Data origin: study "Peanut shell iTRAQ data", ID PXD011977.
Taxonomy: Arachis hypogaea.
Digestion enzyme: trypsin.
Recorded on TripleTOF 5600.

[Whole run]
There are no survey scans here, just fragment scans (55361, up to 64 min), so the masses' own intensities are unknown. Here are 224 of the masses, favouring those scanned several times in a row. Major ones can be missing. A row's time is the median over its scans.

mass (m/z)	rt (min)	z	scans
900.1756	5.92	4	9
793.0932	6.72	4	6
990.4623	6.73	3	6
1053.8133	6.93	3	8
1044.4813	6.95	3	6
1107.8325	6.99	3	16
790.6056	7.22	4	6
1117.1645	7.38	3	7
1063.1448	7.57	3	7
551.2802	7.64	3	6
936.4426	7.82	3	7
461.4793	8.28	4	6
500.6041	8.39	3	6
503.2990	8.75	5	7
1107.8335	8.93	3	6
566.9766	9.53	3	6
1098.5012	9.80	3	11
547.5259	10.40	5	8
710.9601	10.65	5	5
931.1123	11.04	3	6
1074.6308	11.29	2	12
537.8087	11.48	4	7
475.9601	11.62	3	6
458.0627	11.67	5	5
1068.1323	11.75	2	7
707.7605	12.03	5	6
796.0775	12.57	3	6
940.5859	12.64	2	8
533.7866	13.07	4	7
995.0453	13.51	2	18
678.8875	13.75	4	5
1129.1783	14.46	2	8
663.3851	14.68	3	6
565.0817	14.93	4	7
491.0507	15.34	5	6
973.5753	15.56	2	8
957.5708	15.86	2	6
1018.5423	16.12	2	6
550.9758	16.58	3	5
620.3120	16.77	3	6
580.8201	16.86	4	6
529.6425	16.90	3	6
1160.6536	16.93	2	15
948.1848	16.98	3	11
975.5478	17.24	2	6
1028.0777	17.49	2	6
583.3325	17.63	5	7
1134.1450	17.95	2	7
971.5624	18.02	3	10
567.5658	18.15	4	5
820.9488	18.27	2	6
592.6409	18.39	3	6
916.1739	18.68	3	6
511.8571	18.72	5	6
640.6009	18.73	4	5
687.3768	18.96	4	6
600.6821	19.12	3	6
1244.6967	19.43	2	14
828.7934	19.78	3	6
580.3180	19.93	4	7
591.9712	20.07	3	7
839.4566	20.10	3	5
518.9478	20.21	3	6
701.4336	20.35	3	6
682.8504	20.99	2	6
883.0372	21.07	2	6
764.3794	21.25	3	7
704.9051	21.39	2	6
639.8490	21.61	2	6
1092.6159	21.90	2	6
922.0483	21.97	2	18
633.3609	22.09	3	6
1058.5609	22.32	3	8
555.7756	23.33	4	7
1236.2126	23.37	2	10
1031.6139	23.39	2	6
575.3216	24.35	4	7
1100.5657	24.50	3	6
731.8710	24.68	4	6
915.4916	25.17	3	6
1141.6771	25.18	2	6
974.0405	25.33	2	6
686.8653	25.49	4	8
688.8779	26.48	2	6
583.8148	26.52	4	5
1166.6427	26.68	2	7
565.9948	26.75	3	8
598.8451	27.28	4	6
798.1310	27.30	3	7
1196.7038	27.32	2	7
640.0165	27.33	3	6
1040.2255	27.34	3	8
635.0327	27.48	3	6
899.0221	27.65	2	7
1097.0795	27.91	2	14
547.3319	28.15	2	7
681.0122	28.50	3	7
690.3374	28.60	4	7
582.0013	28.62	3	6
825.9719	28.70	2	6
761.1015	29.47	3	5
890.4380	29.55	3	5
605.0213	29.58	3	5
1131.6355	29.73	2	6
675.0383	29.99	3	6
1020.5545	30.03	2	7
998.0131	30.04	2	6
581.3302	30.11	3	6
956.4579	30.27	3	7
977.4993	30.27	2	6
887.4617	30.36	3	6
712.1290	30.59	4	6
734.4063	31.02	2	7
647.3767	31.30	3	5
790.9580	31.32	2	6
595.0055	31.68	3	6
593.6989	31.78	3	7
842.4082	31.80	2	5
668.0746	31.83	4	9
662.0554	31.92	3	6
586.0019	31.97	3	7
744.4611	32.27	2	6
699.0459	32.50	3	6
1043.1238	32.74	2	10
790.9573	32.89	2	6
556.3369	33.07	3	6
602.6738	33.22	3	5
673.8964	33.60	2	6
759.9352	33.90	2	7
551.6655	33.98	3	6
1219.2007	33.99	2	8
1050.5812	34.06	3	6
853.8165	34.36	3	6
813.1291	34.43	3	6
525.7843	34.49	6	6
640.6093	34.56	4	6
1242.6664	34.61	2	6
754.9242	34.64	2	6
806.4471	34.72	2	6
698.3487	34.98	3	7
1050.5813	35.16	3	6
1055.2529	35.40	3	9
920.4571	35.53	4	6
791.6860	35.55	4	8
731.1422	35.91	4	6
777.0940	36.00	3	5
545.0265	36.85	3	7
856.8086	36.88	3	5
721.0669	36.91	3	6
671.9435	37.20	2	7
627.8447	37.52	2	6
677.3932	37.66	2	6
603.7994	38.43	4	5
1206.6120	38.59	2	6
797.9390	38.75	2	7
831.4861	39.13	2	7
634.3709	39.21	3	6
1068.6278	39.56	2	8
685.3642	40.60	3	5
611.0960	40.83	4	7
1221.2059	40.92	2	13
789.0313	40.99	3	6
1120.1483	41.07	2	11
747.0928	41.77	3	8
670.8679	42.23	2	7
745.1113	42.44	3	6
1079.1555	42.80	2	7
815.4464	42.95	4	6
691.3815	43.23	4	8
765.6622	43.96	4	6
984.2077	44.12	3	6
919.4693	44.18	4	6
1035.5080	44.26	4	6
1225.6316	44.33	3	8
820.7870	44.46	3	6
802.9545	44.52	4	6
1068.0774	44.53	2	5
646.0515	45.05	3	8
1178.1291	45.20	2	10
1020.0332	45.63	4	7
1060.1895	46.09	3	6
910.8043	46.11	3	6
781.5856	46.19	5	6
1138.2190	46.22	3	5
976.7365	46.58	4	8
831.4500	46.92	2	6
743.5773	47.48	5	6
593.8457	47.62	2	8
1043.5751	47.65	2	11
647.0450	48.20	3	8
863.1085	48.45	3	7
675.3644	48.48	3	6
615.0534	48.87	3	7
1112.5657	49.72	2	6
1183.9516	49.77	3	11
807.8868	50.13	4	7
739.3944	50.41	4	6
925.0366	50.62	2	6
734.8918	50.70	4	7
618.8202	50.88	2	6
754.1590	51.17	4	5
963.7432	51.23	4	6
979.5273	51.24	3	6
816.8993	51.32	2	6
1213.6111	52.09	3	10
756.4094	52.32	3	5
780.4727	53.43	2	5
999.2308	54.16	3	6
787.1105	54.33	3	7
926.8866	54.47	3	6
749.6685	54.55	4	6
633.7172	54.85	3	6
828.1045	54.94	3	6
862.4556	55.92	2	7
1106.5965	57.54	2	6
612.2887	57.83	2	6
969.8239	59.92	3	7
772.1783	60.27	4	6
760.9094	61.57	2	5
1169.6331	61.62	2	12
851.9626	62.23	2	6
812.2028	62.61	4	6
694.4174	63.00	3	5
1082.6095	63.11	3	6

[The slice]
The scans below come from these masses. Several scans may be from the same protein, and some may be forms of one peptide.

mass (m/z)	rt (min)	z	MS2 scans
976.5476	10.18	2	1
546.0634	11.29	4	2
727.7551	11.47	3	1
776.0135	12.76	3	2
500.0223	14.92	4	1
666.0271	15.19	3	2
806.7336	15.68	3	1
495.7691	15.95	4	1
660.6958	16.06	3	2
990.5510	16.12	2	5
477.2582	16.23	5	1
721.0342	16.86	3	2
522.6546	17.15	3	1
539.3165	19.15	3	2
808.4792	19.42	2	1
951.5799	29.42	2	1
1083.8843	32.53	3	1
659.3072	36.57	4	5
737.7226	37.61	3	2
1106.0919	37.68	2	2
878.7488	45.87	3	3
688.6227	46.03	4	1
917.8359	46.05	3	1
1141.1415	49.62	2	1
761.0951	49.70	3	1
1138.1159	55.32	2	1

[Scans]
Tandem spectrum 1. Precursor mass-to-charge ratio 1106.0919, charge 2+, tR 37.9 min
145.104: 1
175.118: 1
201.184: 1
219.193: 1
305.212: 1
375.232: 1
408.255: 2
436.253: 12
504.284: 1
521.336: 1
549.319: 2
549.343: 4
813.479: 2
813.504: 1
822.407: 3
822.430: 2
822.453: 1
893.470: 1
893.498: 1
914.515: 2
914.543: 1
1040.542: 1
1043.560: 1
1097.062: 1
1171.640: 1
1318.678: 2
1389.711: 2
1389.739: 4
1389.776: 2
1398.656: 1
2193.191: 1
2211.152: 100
Top hit: (itraq8)-MIGTDAFQETPIVEVTR
Estimated confidence: 99%
Other candidates: none
Source protein: Acetolactate synthase (Ahy_A08g041222, A0A445C208)
Annotated peaks: 175.118 = y1; 305.212 = intact tag; 375.232 = y3; 408.255 = a1; 436.253 = b1; 504.284 = y4; 521.336 = a2; 549.343 = b2; 813.479 = y7; 822.430 = b5; 893.470 = b6; 914.543 = y8; 1040.542 = b7; 1043.560 = y9; 1097.062 = p-H2O++; 1171.640 = y10; 1318.678 = y11; 1389.739 = y12; 2211.152 = p

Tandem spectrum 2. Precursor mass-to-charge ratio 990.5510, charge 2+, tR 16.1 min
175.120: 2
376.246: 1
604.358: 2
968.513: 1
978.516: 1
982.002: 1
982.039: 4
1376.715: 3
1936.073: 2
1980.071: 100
Top hit: (itraq8)-ALDIERPTYTNLNR
Estimated confidence: 90%
Other candidates: none
Source protein: a variant or close relative of Tubulin alpha chain (Ahy_A07g033303, A0A445BU13)
Annotated peaks: 175.120 = y1; 376.246 = b1; 604.358 = b3; 978.516 = y8; 982.039 = p-NH3++; 1376.715 = y11; 1980.071 = p

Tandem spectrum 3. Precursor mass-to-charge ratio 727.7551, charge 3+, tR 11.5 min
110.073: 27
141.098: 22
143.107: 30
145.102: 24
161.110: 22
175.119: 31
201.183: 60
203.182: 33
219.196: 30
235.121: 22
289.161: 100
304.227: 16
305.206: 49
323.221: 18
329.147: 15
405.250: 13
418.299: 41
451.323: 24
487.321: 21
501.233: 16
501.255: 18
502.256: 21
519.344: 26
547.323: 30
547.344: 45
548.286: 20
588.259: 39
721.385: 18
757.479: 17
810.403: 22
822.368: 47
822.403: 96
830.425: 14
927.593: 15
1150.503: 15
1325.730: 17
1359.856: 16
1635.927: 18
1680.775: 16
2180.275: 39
Top hit: (itraq8)-LEPLVAK(itraq8)PHSPDNR
Estimated confidence: 99%
Other candidates: none
Source protein: Aconitase/3-isopropylmalate dehydratase large subunit alpha/beta/alpha domain-containing protein (Ahy_A08g041269, A0A445C252)
Annotated peaks: 110.073 = Imm-H; 175.119 = y1; 289.161 = y2; 418.299 = b1; 501.233 = y4; 519.344 = a2; 547.344 = b2; 757.479 = b4; 927.593 = b6; 1325.730 = y9; 1359.856 = b7

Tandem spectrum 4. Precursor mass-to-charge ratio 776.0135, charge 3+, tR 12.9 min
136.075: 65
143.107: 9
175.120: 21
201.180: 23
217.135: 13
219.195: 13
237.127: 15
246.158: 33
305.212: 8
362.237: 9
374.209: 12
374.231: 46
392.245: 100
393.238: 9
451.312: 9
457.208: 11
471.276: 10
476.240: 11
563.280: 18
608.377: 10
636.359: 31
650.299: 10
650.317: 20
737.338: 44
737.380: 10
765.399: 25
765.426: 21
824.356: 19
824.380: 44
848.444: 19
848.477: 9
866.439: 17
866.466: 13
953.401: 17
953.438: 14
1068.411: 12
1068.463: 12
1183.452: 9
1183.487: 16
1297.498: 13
Top hit: (itraq8)-SPFETYNDDESSSSTEAR
Estimated confidence: 99%
Other candidates: none
Source protein: a variant or close relative of Protein TIC 40, chloroplastic (Ahy_B01g051547, A0A445AM53)
Annotated peaks: 136.075 = Imm-Y; 175.120 = y1; 246.158 = y2; 305.212 = intact tag; 392.245 = b1; 476.240 = y4; 563.280 = y5; 608.377 = a3; 636.359 = b3; 650.317 = y6; 737.338 = y7; 765.399 = b4; 824.380 = y8; 848.444 = b5-H2O; 866.466 = b5; 953.401 = y9; 1068.463 = y10; 1183.487 = y11; 1297.498 = y12

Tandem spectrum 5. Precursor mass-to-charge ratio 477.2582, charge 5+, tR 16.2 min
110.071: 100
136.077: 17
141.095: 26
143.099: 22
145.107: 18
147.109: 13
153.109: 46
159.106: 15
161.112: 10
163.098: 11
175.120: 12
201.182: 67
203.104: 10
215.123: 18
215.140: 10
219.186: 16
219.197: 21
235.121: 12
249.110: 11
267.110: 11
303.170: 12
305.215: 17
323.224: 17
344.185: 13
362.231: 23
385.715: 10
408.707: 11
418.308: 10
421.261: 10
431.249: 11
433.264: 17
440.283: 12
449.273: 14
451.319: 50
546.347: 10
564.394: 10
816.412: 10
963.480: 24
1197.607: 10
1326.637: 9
Top hit: (itraq8)-GSHTEFPHELLHELK(itraq8)
Estimated confidence: 99%
Other candidates: none
Source protein: D-lactate dehydrogenase (cytochrome) (Ahy_A06g026916, A0A445CM21)
Annotated peaks: 110.071 = Imm-H; 344.185 = b4++; 362.231 = b1; 408.707 = b5++; 431.249 = b2-H2O; 449.273 = b2; 451.319 = y1; 564.394 = y2; 816.412 = b5; 963.480 = b6; 1197.607 = b8; 1326.637 = b9

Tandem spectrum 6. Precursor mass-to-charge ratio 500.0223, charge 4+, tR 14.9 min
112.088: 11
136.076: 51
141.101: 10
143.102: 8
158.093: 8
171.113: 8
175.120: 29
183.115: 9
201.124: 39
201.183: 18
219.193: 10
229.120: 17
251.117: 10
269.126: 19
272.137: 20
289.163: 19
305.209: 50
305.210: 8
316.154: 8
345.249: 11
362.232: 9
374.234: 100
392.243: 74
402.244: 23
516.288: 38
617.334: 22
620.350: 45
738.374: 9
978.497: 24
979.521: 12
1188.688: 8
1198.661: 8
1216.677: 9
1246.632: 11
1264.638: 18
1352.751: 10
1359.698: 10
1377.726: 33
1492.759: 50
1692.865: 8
Top hit: (itraq8)-SLDIERPTYTNLNR at M+1
Estimated confidence: 90%
Other candidates: none
Source protein: Tubulin alpha chain (Ahy_A07g033303, A0A445BU13)
Annotated peaks: 112.088 = Imm-R-NH3; 136.076 = Imm-Y; 158.093 = y1-NH3; 175.120 = y1; 272.137 = y2-NH3; 289.163 = y2; 305.210 = intact tag; 392.243 = b1; 402.244 = y3; 516.288 = y4; 617.334 = y5; 620.350 = b3; 978.497 = y8; 1188.688 = a8; 1198.661 = b8-H2O; 1216.677 = b8; 1359.698 = y11-NH3

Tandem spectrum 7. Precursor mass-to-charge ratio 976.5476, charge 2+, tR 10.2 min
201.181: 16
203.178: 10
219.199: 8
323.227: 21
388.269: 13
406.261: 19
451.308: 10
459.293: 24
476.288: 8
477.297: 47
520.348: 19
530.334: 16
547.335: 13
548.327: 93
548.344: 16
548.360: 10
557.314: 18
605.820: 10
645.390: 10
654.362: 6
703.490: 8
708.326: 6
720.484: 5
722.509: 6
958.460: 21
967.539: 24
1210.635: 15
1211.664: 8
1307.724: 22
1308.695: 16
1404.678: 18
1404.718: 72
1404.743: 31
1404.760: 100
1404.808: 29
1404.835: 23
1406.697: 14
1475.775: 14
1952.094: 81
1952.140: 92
Top hit: (itraq8)-TAAPPPPSTLSAPSTPR
Estimated confidence: 90%
Other candidates: none
Source protein: H15 domain-containing protein (Ahy_B07g087619, A0A444YCK3)
Annotated peaks: 406.261 = b1; 459.293 = b2-H2O; 477.297 = b2; 520.348 = a3; 530.334 = b3-H2O; 548.327 = b3; 557.314 = y5; 605.820 = y12++; 645.390 = b4; 654.362 = y13++; 967.539 = p-H2O++; 1210.635 = y12; 1404.743 = y14; 1475.775 = y15

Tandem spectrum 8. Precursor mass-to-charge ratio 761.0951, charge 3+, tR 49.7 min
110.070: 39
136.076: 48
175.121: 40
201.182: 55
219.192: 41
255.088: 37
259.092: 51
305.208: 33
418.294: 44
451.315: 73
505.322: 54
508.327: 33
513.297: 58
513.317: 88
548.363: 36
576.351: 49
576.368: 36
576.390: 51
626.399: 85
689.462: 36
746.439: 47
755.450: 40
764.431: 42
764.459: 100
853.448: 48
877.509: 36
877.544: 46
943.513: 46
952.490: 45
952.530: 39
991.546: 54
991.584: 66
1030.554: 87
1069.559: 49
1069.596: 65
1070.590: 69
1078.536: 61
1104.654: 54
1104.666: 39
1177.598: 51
Top hit: (itraq8)-TVTSAINLFSSTELPLQR
Estimated confidence: 99%
Other candidates: none
Source protein: TOG domain-containing protein (Ahy_B06g081942, A0A444YMG4)
Annotated peaks: 175.121 = y1; 505.322 = b2; 513.317 = y4; 626.399 = y5; 746.439 = b5-H2O; 755.450 = y6; 764.459 = b5; 877.544 = b6; 943.513 = y8; 991.584 = b7; 1030.554 = y9; 1104.654 = b8; 1177.598 = y10

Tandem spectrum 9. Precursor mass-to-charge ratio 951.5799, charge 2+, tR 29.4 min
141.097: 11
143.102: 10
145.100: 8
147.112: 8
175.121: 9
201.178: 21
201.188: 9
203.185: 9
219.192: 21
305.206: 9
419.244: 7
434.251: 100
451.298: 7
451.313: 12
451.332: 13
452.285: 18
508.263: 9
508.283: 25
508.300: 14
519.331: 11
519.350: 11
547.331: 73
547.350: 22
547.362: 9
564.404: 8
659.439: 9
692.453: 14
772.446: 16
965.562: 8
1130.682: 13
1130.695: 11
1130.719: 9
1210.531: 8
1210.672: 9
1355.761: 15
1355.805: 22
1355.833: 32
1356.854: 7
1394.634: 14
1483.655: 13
Top hit: (itraq8)-EIPQPLIDQLK(itraq8)
Estimated confidence: 99%
Other candidates: none
Source protein: Protein-L-isoaspartate O-methyltransferase (Ahy_B01g054088, A0A445AT92)
Annotated peaks: 434.251 = b1; 451.313 = y1; 452.285 = y5-NH3++; 519.350 = a2; 547.331 = b2; 547.362 = y2-NH3; 564.404 = y2; 692.453 = y3; 772.446 = b4; 965.562 = b6-NH3; 1130.719 = y7; 1210.672 = b8; 1355.833 = y9

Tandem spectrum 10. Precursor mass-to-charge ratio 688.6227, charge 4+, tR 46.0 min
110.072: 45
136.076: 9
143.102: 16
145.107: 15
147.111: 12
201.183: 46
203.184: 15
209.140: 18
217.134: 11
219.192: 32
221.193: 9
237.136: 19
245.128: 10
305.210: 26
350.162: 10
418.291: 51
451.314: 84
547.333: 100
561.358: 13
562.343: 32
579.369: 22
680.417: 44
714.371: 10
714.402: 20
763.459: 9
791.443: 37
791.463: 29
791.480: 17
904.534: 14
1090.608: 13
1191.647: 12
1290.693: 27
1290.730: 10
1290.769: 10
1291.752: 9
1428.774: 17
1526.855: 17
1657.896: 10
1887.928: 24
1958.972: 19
Top hit: (itraq8)-LEPFIADTVHVMN(deam)DAITQK(itraq8)
Estimated confidence: 60%
Other candidates: (itraq8)-LEPFIADTVHVMNDAITQK(itraq8) at M+1 35%
Source protein: Adenylosuccinate synthetase, chloroplastic (PURA, A0A444ZJY2)
Annotated peaks for the first candidate: 110.072 = Imm-H; 245.128 = int(PF); 305.210 = intact tag; 418.291 = b1; 451.314 = y1; 547.333 = b2; 561.358 = y2-H2O; 562.343 = y2-NH3; 579.369 = y2; 680.417 = y3; 714.402 = b10++; 763.459 = a4; 791.463 = b4; 904.534 = b5; 1090.608 = b7; 1191.647 = b8; 1290.730 = b9; 1526.855 = b11; 1657.896 = b12; 1887.928 = b14; 1958.972 = b15

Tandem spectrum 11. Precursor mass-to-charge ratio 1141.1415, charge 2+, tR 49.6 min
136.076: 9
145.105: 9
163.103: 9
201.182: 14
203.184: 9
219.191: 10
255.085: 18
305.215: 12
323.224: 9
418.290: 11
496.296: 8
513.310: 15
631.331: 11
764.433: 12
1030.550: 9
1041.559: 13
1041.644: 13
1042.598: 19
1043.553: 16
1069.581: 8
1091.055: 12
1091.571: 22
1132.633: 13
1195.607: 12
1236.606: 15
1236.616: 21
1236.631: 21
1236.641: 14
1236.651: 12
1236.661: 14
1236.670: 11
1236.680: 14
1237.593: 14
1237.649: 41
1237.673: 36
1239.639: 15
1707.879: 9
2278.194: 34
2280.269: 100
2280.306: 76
Top hit: (itraq8)-TVTSAINLFSSTELPLQR
Estimated confidence: 60%
Other candidates: something unlisted 40%
Source protein: TOG domain-containing protein (Ahy_B06g081942, A0A444YMG4), if the peptide is right
Annotated peaks: 305.215 = intact tag; 496.296 = y4-NH3; 513.310 = y4; 764.433 = b5; 1030.550 = y9; 1132.633 = p-NH3++

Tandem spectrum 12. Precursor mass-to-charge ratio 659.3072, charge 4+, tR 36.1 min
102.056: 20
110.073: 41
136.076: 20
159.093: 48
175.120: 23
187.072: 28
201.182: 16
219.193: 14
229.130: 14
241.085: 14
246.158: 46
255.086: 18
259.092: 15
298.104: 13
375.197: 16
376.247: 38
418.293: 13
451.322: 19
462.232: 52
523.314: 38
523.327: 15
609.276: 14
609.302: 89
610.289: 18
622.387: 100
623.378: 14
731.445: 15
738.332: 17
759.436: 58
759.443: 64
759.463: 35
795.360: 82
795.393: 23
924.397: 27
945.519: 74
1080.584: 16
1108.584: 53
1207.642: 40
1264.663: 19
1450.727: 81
Top hit: (itraq8)-AFVHWYVGEGMEEGEFSEAR
Estimated confidence: 99%
Other candidates: none
Source protein: Tubulin alpha chain (Ahy_A07g033303, A0A445BU13)
Annotated peaks: 110.073 = Imm-H; 136.076 = Imm-Y; 159.093 = Imm-W; 175.120 = y1; 187.072 = int(GE); 229.130 = y2-NH3; 246.158 = y2; 259.092 = int(EE); 375.197 = y3; 376.247 = b1; 462.232 = y4; 523.314 = b2; 609.302 = y5; 622.387 = b3; 731.445 = a4; 738.332 = y6; 759.443 = b4; 795.360 = y7; 924.397 = y8; 945.519 = b5; 1080.584 = a6; 1108.584 = b6; 1207.642 = b7; 1264.663 = b8; 1450.727 = b10

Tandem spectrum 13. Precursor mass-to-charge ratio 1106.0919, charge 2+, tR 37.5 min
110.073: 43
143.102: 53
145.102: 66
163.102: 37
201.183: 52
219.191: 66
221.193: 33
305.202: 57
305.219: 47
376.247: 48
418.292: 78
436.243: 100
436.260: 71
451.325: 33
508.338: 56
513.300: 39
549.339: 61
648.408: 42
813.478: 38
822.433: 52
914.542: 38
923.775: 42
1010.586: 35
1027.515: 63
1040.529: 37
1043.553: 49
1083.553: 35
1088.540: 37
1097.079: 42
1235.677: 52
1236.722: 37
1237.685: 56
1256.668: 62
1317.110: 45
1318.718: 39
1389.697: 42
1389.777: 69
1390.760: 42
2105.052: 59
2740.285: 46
Same precursor as scan 1 and at about the same time. Recurring here: scan 1's b1, b2, b5, b7, y7, y8 and y9.
Top hit: (itraq8)-MIGTDAFQETPIVEVTR
Estimated confidence: 99%
Other candidates: none
Source protein: Acetolactate synthase (Ahy_A08g041222, A0A445C208)
Annotated peaks: 436.260 = b1; 549.339 = b2; 813.478 = y7; 822.433 = b5; 914.542 = y8; 1040.529 = b7; 1043.553 = y9; 1097.079 = p-H2O++; 1318.718 = y11

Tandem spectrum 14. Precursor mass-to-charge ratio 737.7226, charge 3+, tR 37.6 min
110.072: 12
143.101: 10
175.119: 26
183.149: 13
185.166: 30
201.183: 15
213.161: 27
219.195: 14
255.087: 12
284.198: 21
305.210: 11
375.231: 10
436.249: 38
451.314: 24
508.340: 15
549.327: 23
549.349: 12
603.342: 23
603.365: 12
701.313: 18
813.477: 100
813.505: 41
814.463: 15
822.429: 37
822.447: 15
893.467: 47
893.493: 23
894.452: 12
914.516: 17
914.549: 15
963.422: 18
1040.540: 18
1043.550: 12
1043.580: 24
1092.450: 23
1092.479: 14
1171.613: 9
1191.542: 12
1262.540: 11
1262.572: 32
The same neutral mass as scan 1, in a different charge state and at about the same time. The peaks in common include scan 1's b1, b5, b6, b7, y1, y3, y7 and y9.
Top hit: (itraq8)-MIGTDAFQETPIVEVTR
Estimated confidence: 99%
Other candidates: none
Source protein: Acetolactate synthase (Ahy_A08g041222, A0A445C208)
Annotated peaks: 175.119 = y1; 305.210 = intact tag; 375.231 = y3; 436.249 = b1; 549.327 = b2; 603.342 = y5; 813.477 = y7; 822.429 = b5; 893.467 = b6; 914.516 = y8; 1040.540 = b7; 1043.580 = y9; 1171.613 = y10

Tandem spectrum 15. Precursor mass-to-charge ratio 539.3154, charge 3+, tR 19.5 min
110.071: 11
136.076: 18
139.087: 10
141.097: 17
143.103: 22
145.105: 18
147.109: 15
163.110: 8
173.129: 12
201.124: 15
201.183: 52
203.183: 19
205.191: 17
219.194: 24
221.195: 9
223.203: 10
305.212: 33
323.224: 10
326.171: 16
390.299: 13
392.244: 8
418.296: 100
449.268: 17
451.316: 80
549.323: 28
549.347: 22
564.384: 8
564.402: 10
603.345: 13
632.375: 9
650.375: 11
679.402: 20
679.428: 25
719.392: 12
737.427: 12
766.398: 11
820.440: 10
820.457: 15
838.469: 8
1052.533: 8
Top hit: (itraq8)-IMTSTVDIK(itraq8)
Estimated confidence: 99%
Other candidates: none
Source protein: DNA/RNA-binding protein Alba-like domain-containing protein (Ahy_B09g094721, A0A444XC06)
Annotated peaks: 173.129 = int(TV-CO); 201.124 = int(TV); 305.212 = intact tag; 390.299 = a1; 418.296 = b1; 451.316 = y1; 549.347 = b2; 564.402 = y2; 632.375 = b3-H2O; 650.375 = b3; 679.428 = y3; 719.392 = b4-H2O; 737.427 = b4; 820.457 = b5-H2O; 838.469 = b5

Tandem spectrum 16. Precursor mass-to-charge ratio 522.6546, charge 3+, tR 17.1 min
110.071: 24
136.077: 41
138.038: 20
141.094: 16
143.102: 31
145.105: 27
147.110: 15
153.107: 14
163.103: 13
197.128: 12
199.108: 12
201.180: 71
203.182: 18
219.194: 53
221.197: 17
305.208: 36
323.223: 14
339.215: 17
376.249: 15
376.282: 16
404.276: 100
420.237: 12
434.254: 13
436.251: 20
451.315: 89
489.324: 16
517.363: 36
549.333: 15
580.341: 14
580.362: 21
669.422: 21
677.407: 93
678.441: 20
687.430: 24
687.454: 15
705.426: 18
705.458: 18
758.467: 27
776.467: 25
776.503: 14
Top hit: (itraq8)-IASTLVPEK(itraq8)
Estimated confidence: 70%
Other candidates: something unlisted 30%
Source protein: TOG domain-containing protein (Ahy_B06g081942, A0A444YMG4), if the peptide is right
Annotated peaks: 305.208 = intact tag; 339.215 = y3++; 451.315 = y1; 489.324 = b2; 580.362 = y2; 677.407 = b4; 758.467 = y4-H2O; 776.467 = y4

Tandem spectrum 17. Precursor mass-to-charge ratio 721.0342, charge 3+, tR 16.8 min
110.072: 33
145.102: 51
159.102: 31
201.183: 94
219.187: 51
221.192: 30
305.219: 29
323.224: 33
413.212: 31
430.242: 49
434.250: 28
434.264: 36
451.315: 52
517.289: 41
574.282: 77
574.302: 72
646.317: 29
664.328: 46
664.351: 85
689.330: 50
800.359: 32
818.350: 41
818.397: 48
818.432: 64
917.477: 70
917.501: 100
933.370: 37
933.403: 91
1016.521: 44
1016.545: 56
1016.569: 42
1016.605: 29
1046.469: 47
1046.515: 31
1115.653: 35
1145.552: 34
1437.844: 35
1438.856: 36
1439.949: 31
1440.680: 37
Top hit: (itraq8)-ETEPGVVVLDEDGSPASR
Estimated confidence: 99%
Other candidates: none
Source protein: Amidase domain-containing protein (Ahy_B10g100801, A0A444WXX6)
Annotated peaks: 413.212 = y4-NH3; 430.242 = y4; 434.250 = b1; 517.289 = b2-H2O; 574.302 = y6; 664.351 = b3; 689.330 = y7; 800.359 = y8-H2O; 818.350 = y8; 818.432 = b5; 917.477 = b6; 933.403 = y9; 1016.545 = b7; 1046.469 = y10; 1145.552 = y11

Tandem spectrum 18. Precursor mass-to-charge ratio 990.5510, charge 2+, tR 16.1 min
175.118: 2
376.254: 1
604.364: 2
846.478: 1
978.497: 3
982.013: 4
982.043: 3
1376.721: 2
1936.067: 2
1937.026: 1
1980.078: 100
The same precursor as scan 2 and at about the same time. Recurring here: scan 2's b1, b3, y1, y8 and y11.
Top hit: (itraq8)-ALDIERPTYTNLNR
Estimated confidence: 90%
Other candidates: none
Source protein: a variant or close relative of Tubulin alpha chain (Ahy_A07g033303, A0A445BU13)
Annotated peaks: 175.118 = y1; 376.254 = b1; 604.364 = b3; 846.478 = b5; 978.497 = y8; 982.043 = p-NH3++; 1376.721 = y11; 1980.078 = p

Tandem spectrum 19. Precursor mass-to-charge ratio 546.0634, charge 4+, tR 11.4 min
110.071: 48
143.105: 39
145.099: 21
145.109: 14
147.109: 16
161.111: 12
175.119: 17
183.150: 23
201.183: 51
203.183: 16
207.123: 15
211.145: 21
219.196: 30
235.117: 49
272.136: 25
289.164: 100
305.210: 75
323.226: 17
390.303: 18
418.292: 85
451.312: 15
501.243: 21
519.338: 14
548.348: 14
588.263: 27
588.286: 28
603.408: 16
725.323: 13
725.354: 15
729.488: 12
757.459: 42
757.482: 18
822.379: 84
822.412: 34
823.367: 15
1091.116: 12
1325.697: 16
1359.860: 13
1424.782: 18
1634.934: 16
Same neutral mass as scan 3, in a different charge state and at about the same time. The peaks in common include scan 3's b1, b4, b7, y1, y2 and y4.
Top hit: (itraq8)-LEPLVAK(itraq8)PHSPDNR
Estimated confidence: 99%
Other candidates: none
Source protein: Aconitase/3-isopropylmalate dehydratase large subunit alpha/beta/alpha domain-containing protein (Ahy_A08g041269, A0A445C252)
Annotated peaks: 110.071 = Imm-H; 175.119 = y1; 207.123 = int(PH-CO); 235.117 = int(PH); 272.136 = y2-NH3; 289.164 = y2; 305.210 = intact tag; 390.303 = a1; 418.292 = b1; 501.243 = y4; 519.338 = a2; 588.263 = y5; 603.408 = int(VAK(itraq8)); 725.323 = y6; 757.482 = b4; 822.379 = y7; 1325.697 = y9; 1359.860 = b7; 1424.782 = y10; 1634.934 = y12

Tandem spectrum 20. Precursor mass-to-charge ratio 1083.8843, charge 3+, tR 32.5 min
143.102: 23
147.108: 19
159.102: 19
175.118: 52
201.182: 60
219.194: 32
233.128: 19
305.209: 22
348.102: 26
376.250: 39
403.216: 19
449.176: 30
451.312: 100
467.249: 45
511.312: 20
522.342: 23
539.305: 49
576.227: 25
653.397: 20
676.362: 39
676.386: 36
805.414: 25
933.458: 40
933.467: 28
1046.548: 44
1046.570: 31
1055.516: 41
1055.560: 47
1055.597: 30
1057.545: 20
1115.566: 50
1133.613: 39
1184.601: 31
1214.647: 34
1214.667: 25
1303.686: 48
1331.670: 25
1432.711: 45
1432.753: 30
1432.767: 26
Top hit: (itraq8)-AYHEQLSVAEITNSAFEPSSMMAK(itraq8)
Estimated confidence: 99%
Other candidates: none
Source protein: Tubulin alpha chain (Ahy_A07g033303, A0A445BU13)
Annotated peaks: 376.250 = b1; 403.216 = b4++; 451.312 = y1; 467.249 = b5++; 511.312 = a2; 539.305 = b2; 653.397 = y3; 676.362 = b3; 805.414 = b4; 933.467 = b5; 1046.548 = b6; 1055.560 = y7; 1115.566 = b7-H2O; 1184.601 = y8; 1214.647 = b8-H2O; 1303.686 = b9; 1331.670 = y9; 1432.753 = b10

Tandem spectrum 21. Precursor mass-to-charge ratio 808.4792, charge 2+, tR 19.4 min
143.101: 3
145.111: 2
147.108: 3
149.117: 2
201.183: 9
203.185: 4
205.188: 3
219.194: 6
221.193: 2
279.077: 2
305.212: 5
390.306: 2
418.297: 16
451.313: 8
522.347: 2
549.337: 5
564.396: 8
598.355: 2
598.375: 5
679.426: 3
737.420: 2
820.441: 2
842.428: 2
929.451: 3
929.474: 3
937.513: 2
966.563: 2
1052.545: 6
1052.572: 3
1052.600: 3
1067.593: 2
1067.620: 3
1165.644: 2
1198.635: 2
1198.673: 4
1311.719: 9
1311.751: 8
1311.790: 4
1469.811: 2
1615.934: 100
The same neutral mass as scan 15, in a different charge state and at about the same time. Shared peaks include that scan's b1, b2, b4, y1, y2 and y3.
Top hit: (itraq8)-IMTSTVDIK(itraq8)
Estimated confidence: 99%
Other candidates: none
Source protein: DNA/RNA-binding protein Alba-like domain-containing protein (Ahy_B09g094721, A0A444XC06)
Annotated peaks: 305.212 = intact tag; 390.306 = a1; 418.297 = b1; 451.313 = y1; 549.337 = b2; 564.396 = y2; 679.426 = y3; 737.420 = b4; 820.441 = b5-H2O; 966.563 = y6; 1052.572 = b7; 1067.620 = y7; 1165.644 = b8; 1198.673 = y8

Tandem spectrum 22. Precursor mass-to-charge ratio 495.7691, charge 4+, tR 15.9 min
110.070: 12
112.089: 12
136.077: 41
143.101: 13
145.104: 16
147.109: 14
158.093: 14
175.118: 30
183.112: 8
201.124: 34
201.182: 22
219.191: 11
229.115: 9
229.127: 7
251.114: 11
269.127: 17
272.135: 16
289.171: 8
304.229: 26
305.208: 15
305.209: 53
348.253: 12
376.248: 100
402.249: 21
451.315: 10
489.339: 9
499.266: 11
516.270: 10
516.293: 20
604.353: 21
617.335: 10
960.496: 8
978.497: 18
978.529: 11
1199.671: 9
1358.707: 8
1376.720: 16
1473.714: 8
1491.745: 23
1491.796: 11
The same neutral mass as scan 2, at another charge and at about the same time. Shared peaks include that scan's b1, b3, y1, y8 and y11.
Top hit: (itraq8)-ALDIERPTYTNLNR
Estimated confidence: 99%
Other candidates: none
Source protein: a variant or close relative of Tubulin alpha chain (Ahy_A07g033303, A0A445BU13)
Annotated peaks: 136.077 = Imm-Y; 158.093 = y1-NH3; 175.118 = y1; 201.124 = int(LD-CO); 229.115 = int(LD); 272.135 = y2-NH3; 305.209 = intact tag; 348.253 = a1; 376.248 = b1; 402.249 = y3; 489.339 = b2; 499.266 = y4-NH3; 516.293 = y4; 604.353 = b3; 617.335 = y5; 960.496 = y8-H2O; 978.497 = y8; 1358.707 = y11-H2O; 1376.720 = y11; 1491.745 = y12

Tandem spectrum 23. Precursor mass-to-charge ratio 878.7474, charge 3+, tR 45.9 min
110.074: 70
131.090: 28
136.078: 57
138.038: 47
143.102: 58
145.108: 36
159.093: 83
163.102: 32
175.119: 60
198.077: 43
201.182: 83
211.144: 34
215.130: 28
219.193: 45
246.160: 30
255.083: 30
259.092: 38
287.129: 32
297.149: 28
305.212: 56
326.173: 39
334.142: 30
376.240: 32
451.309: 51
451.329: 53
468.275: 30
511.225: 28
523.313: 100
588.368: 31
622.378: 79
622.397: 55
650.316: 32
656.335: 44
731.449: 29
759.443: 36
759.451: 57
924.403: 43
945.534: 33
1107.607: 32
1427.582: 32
The same neutral mass as scan 12, in a different charge state, but 10 min later. Shared peaks include scan 12's b2, b3, b4, b5, y1, y2 and y8.
Top hit: (itraq8)-AFVHWYVGEGMEEGEFSEAR
Estimated confidence: 90%
Other candidates: none
Source protein: Tubulin alpha chain (Ahy_A07g033303, A0A445BU13)
Annotated peaks: 110.074 = Imm-H; 136.078 = Imm-Y; 159.093 = Imm-W; 175.119 = y1; 246.160 = y2; 305.212 = intact tag; 334.142 = int(GEF); 523.313 = b2; 622.378 = b3; 731.449 = a4; 759.443 = b4; 924.403 = y8; 945.534 = b5; 1427.582 = y13

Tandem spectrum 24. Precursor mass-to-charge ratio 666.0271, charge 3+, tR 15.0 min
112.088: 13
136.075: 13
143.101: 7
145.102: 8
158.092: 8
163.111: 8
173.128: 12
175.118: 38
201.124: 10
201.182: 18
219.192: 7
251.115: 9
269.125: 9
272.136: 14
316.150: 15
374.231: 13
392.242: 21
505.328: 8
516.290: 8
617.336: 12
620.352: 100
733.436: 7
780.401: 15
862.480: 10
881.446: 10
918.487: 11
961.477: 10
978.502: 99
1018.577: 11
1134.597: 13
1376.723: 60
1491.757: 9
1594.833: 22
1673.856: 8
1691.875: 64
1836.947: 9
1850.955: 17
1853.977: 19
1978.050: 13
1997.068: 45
Top hit: (itraq8)-SLDIERPTYTNLNR
Estimated confidence: 99%
Other candidates: none
Source protein: Tubulin alpha chain (Ahy_A07g033303, A0A445BU13)
Annotated peaks: 112.088 = Imm-R-NH3; 136.075 = Imm-Y; 158.092 = y1-NH3; 175.118 = y1; 272.136 = y2-NH3; 392.242 = b1; 505.328 = b2; 516.290 = y4; 617.336 = y5; 620.352 = b3; 733.436 = b4; 780.401 = y6; 862.480 = b5; 881.446 = y7; 961.477 = y8-NH3; 978.502 = y8; 1018.577 = b6; 1134.597 = y9; 1376.723 = y11; 1491.757 = y12; 1594.833 = b11

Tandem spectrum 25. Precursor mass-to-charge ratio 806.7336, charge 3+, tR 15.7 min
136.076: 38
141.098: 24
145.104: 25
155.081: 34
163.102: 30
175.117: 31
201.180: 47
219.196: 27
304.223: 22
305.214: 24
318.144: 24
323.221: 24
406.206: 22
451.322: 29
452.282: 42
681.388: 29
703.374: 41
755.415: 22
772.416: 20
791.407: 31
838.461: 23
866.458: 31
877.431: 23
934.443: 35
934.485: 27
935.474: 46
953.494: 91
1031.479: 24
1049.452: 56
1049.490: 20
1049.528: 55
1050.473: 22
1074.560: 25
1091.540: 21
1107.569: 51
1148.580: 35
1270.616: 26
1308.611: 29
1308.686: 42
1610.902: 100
Top hit: (itraq8)-FTQGQSPGYVDGSSPSLGSSR
Estimated confidence: 99%
Other candidates: none
Source protein: Uncharacterized protein (Ahy_A02g006391, A0A445E9Q6)
Annotated peaks: 136.076 = Imm-Y; 155.081 = int(PG); 175.117 = y1; 318.144 = int(PGY); 406.206 = y4; 452.282 = b1; 681.388 = b3; 703.374 = y7; 866.458 = b5; 877.431 = y9; 934.443 = y10; 935.474 = b6-H2O; 953.494 = b6; 1031.479 = y11-H2O; 1049.490 = y11; 1107.569 = b8; 1270.616 = b9

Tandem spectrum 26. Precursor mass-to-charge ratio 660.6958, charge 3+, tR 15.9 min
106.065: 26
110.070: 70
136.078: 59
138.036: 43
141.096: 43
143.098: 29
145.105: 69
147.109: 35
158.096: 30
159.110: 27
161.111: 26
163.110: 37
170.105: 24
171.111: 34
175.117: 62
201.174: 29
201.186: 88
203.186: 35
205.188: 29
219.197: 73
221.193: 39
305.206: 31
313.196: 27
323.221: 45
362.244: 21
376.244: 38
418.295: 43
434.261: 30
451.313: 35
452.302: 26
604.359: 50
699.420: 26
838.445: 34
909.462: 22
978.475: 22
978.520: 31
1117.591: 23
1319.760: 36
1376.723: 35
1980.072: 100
The same neutral mass as scan 22, at another charge and at about the same time. Recurring here: scan 22's b1, b3, y1 and y11.
Top hit: (itraq8)-ALDIERPTYTNLNR
Estimated confidence: 90%
Other candidates: none
Source protein: a variant or close relative of Tubulin alpha chain (Ahy_A07g033303, A0A445BU13)
Annotated peaks: 136.078 = Imm-Y; 175.117 = y1; 376.244 = b1; 604.359 = b3; 978.520 = y8; 1117.591 = y9-NH3; 1376.723 = y11; 1980.072 = p

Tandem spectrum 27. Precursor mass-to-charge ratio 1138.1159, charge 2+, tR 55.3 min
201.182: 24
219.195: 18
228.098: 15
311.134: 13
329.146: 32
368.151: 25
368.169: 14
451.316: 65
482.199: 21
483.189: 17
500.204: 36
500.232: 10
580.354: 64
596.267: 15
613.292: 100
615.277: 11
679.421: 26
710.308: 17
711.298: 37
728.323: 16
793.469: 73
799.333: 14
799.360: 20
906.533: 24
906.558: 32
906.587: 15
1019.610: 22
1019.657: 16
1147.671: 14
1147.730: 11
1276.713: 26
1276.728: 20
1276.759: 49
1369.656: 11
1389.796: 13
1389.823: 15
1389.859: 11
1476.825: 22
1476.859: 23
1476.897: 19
Top hit: (ac)-ANTGNLDASIEQLLNVEK(itraq8)
Estimated confidence: 99%
Other candidates: none
Source protein: PCI domain-containing protein (Ahy_A03g012041, A0A445DSD2)
Annotated peaks: 228.098 = b2; 311.134 = b3-H2O; 329.146 = b3; 368.151 = b4-H2O; 451.316 = y1; 482.199 = b5-H2O; 483.189 = b5-NH3; 500.204 = b5; 580.354 = y2; 596.267 = b6-NH3; 613.292 = b6; 679.421 = y3; 710.308 = b7-H2O; 711.298 = b7-NH3; 728.323 = b7; 793.469 = y4; 799.360 = b8; 906.558 = y5; 1019.657 = y6; 1276.728 = y8; 1369.656 = b13; 1389.823 = y9; 1476.859 = y10

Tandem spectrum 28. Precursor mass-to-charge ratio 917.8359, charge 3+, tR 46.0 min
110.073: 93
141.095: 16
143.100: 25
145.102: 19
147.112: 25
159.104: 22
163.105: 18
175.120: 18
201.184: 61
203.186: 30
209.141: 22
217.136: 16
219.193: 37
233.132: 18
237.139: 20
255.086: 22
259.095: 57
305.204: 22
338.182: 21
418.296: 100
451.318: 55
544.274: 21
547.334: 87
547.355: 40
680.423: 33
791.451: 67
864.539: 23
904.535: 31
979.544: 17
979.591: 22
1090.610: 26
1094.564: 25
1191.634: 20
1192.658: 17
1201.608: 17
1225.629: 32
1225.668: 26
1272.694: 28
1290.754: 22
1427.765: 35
Top hit: (itraq8)-LEPFIADTVHVMN(deam)DAITQK(itraq8)
Estimated confidence: 80%
Other candidates: (itraq8)-LEPFIADTVHVMNDAITQK(itraq8) at M+1 10%
Source protein: Adenylosuccinate synthetase, chloroplastic (PURA, A0A444ZJY2)
Annotated peaks for the first candidate: 110.073 = Imm-H; 338.182 = int(TVH); 418.296 = b1; 451.318 = y1; 544.274 = int(PFIAD); 547.334 = b2; 680.423 = y3; 791.451 = b4; 864.539 = y5; 904.535 = b5; 979.591 = y6; 1090.610 = b7; 1094.564 = y17-NH3++; 1191.634 = b8; 1225.629 = y8; 1272.694 = b9-H2O; 1427.765 = b10

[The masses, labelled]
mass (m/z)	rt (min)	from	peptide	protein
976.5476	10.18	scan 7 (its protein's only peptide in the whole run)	(itraq8)-TAAPPPPSTLSAPSTPR	H15 domain-containing protein (A0A444YCK3) (rests on one peptide)
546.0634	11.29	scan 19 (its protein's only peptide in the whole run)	(itraq8)-LEPLVAK(itraq8)PHSPDNR	Aconitase/3-isopropylmalate dehydratase large subunit alpha/beta/alpha domain-containing protein (A0A445C252) (rests on one peptide)
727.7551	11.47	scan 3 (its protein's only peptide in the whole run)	(itraq8)-LEPLVAK(itraq8)PHSPDNR	Aconitase/3-isopropylmalate dehydratase large subunit alpha/beta/alpha domain-containing protein (A0A445C252) (rests on one peptide)
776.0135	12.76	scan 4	(itraq8)-SPFETYNDDESSSSTEAR	a variant or close relative of Protein TIC 40, chloroplastic (A0A445AM53)
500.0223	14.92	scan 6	(itraq8)-SLDIERPTYTNLNR at M+1	Tubulin alpha chain (A0A445BU13)
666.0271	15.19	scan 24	(itraq8)-SLDIERPTYTNLNR	Tubulin alpha chain (A0A445BU13)
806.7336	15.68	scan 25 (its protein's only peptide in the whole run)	(itraq8)-FTQGQSPGYVDGSSPSLGSSR	Uncharacterized protein (A0A445E9Q6) (rests on one peptide)
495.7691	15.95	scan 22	(itraq8)-ALDIERPTYTNLNR	a variant or close relative of Tubulin alpha chain (A0A445BU13)
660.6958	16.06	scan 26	(itraq8)-ALDIERPTYTNLNR	a variant or close relative of Tubulin alpha chain (A0A445BU13)
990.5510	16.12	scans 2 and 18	(itraq8)-ALDIERPTYTNLNR	a variant or close relative of Tubulin alpha chain (A0A445BU13)
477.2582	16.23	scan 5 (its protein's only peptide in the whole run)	(itraq8)-GSHTEFPHELLHELK(itraq8)	D-lactate dehydrogenase (cytochrome) (A0A445CM21) (rests on one peptide)
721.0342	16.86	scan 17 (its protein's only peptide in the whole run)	(itraq8)-ETEPGVVVLDEDGSPASR	Amidase domain-containing protein (A0A444WXX6) (rests on one peptide)
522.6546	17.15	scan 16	(itraq8)-IASTLVPEK(itraq8) (uncertain)	TOG domain-containing protein (A0A444YMG4), if the peptide is right
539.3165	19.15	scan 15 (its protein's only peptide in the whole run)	(itraq8)-IMTSTVDIK(itraq8)	DNA/RNA-binding protein Alba-like domain-containing protein (A0A444XC06) (rests on one peptide)
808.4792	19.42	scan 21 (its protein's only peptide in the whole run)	(itraq8)-IMTSTVDIK(itraq8)	DNA/RNA-binding protein Alba-like domain-containing protein (A0A444XC06) (rests on one peptide)
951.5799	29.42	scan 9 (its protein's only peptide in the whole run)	(itraq8)-EIPQPLIDQLK(itraq8)	Protein-L-isoaspartate O-methyltransferase (A0A445AT92) (rests on one peptide)
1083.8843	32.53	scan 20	(itraq8)-AYHEQLSVAEITNSAFEPSSMMAK(itraq8)	Tubulin alpha chain (A0A445BU13)
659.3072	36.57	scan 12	(itraq8)-AFVHWYVGEGMEEGEFSEAR	Tubulin alpha chain (A0A445BU13)
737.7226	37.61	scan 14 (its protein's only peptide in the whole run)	(itraq8)-MIGTDAFQETPIVEVTR	Acetolactate synthase (A0A445C208) (rests on one peptide)
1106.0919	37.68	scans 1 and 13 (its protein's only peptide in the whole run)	(itraq8)-MIGTDAFQETPIVEVTR	Acetolactate synthase (A0A445C208) (rests on one peptide)
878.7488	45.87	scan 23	(itraq8)-AFVHWYVGEGMEEGEFSEAR	Tubulin alpha chain (A0A445BU13)
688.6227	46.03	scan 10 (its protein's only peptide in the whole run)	(itraq8)-LEPFIADTVHVMN(deam)DAITQK(itraq8) (uncertain)	PURA (rests on one peptide)
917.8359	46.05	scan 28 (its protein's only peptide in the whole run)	(itraq8)-LEPFIADTVHVMN(deam)DAITQK(itraq8) (uncertain)	PURA (rests on one peptide)
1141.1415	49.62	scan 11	(itraq8)-TVTSAINLFSSTELPLQR (uncertain)	TOG domain-containing protein (A0A444YMG4), if the peptide is right
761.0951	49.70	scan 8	(itraq8)-TVTSAINLFSSTELPLQR	TOG domain-containing protein (A0A444YMG4)
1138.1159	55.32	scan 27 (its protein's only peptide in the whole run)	(ac)-ANTGNLDASIEQLLNVEK(itraq8)	PCI domain-containing protein (A0A445DSD2) (rests on one peptide)

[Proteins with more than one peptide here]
- Scans 2, 6, 12, 18, 20, 22, 23, 24 and 26: 4 peptides of Tubulin alpha chain (Ahy_A07g033303, A0A445BU13) or of its close relatives.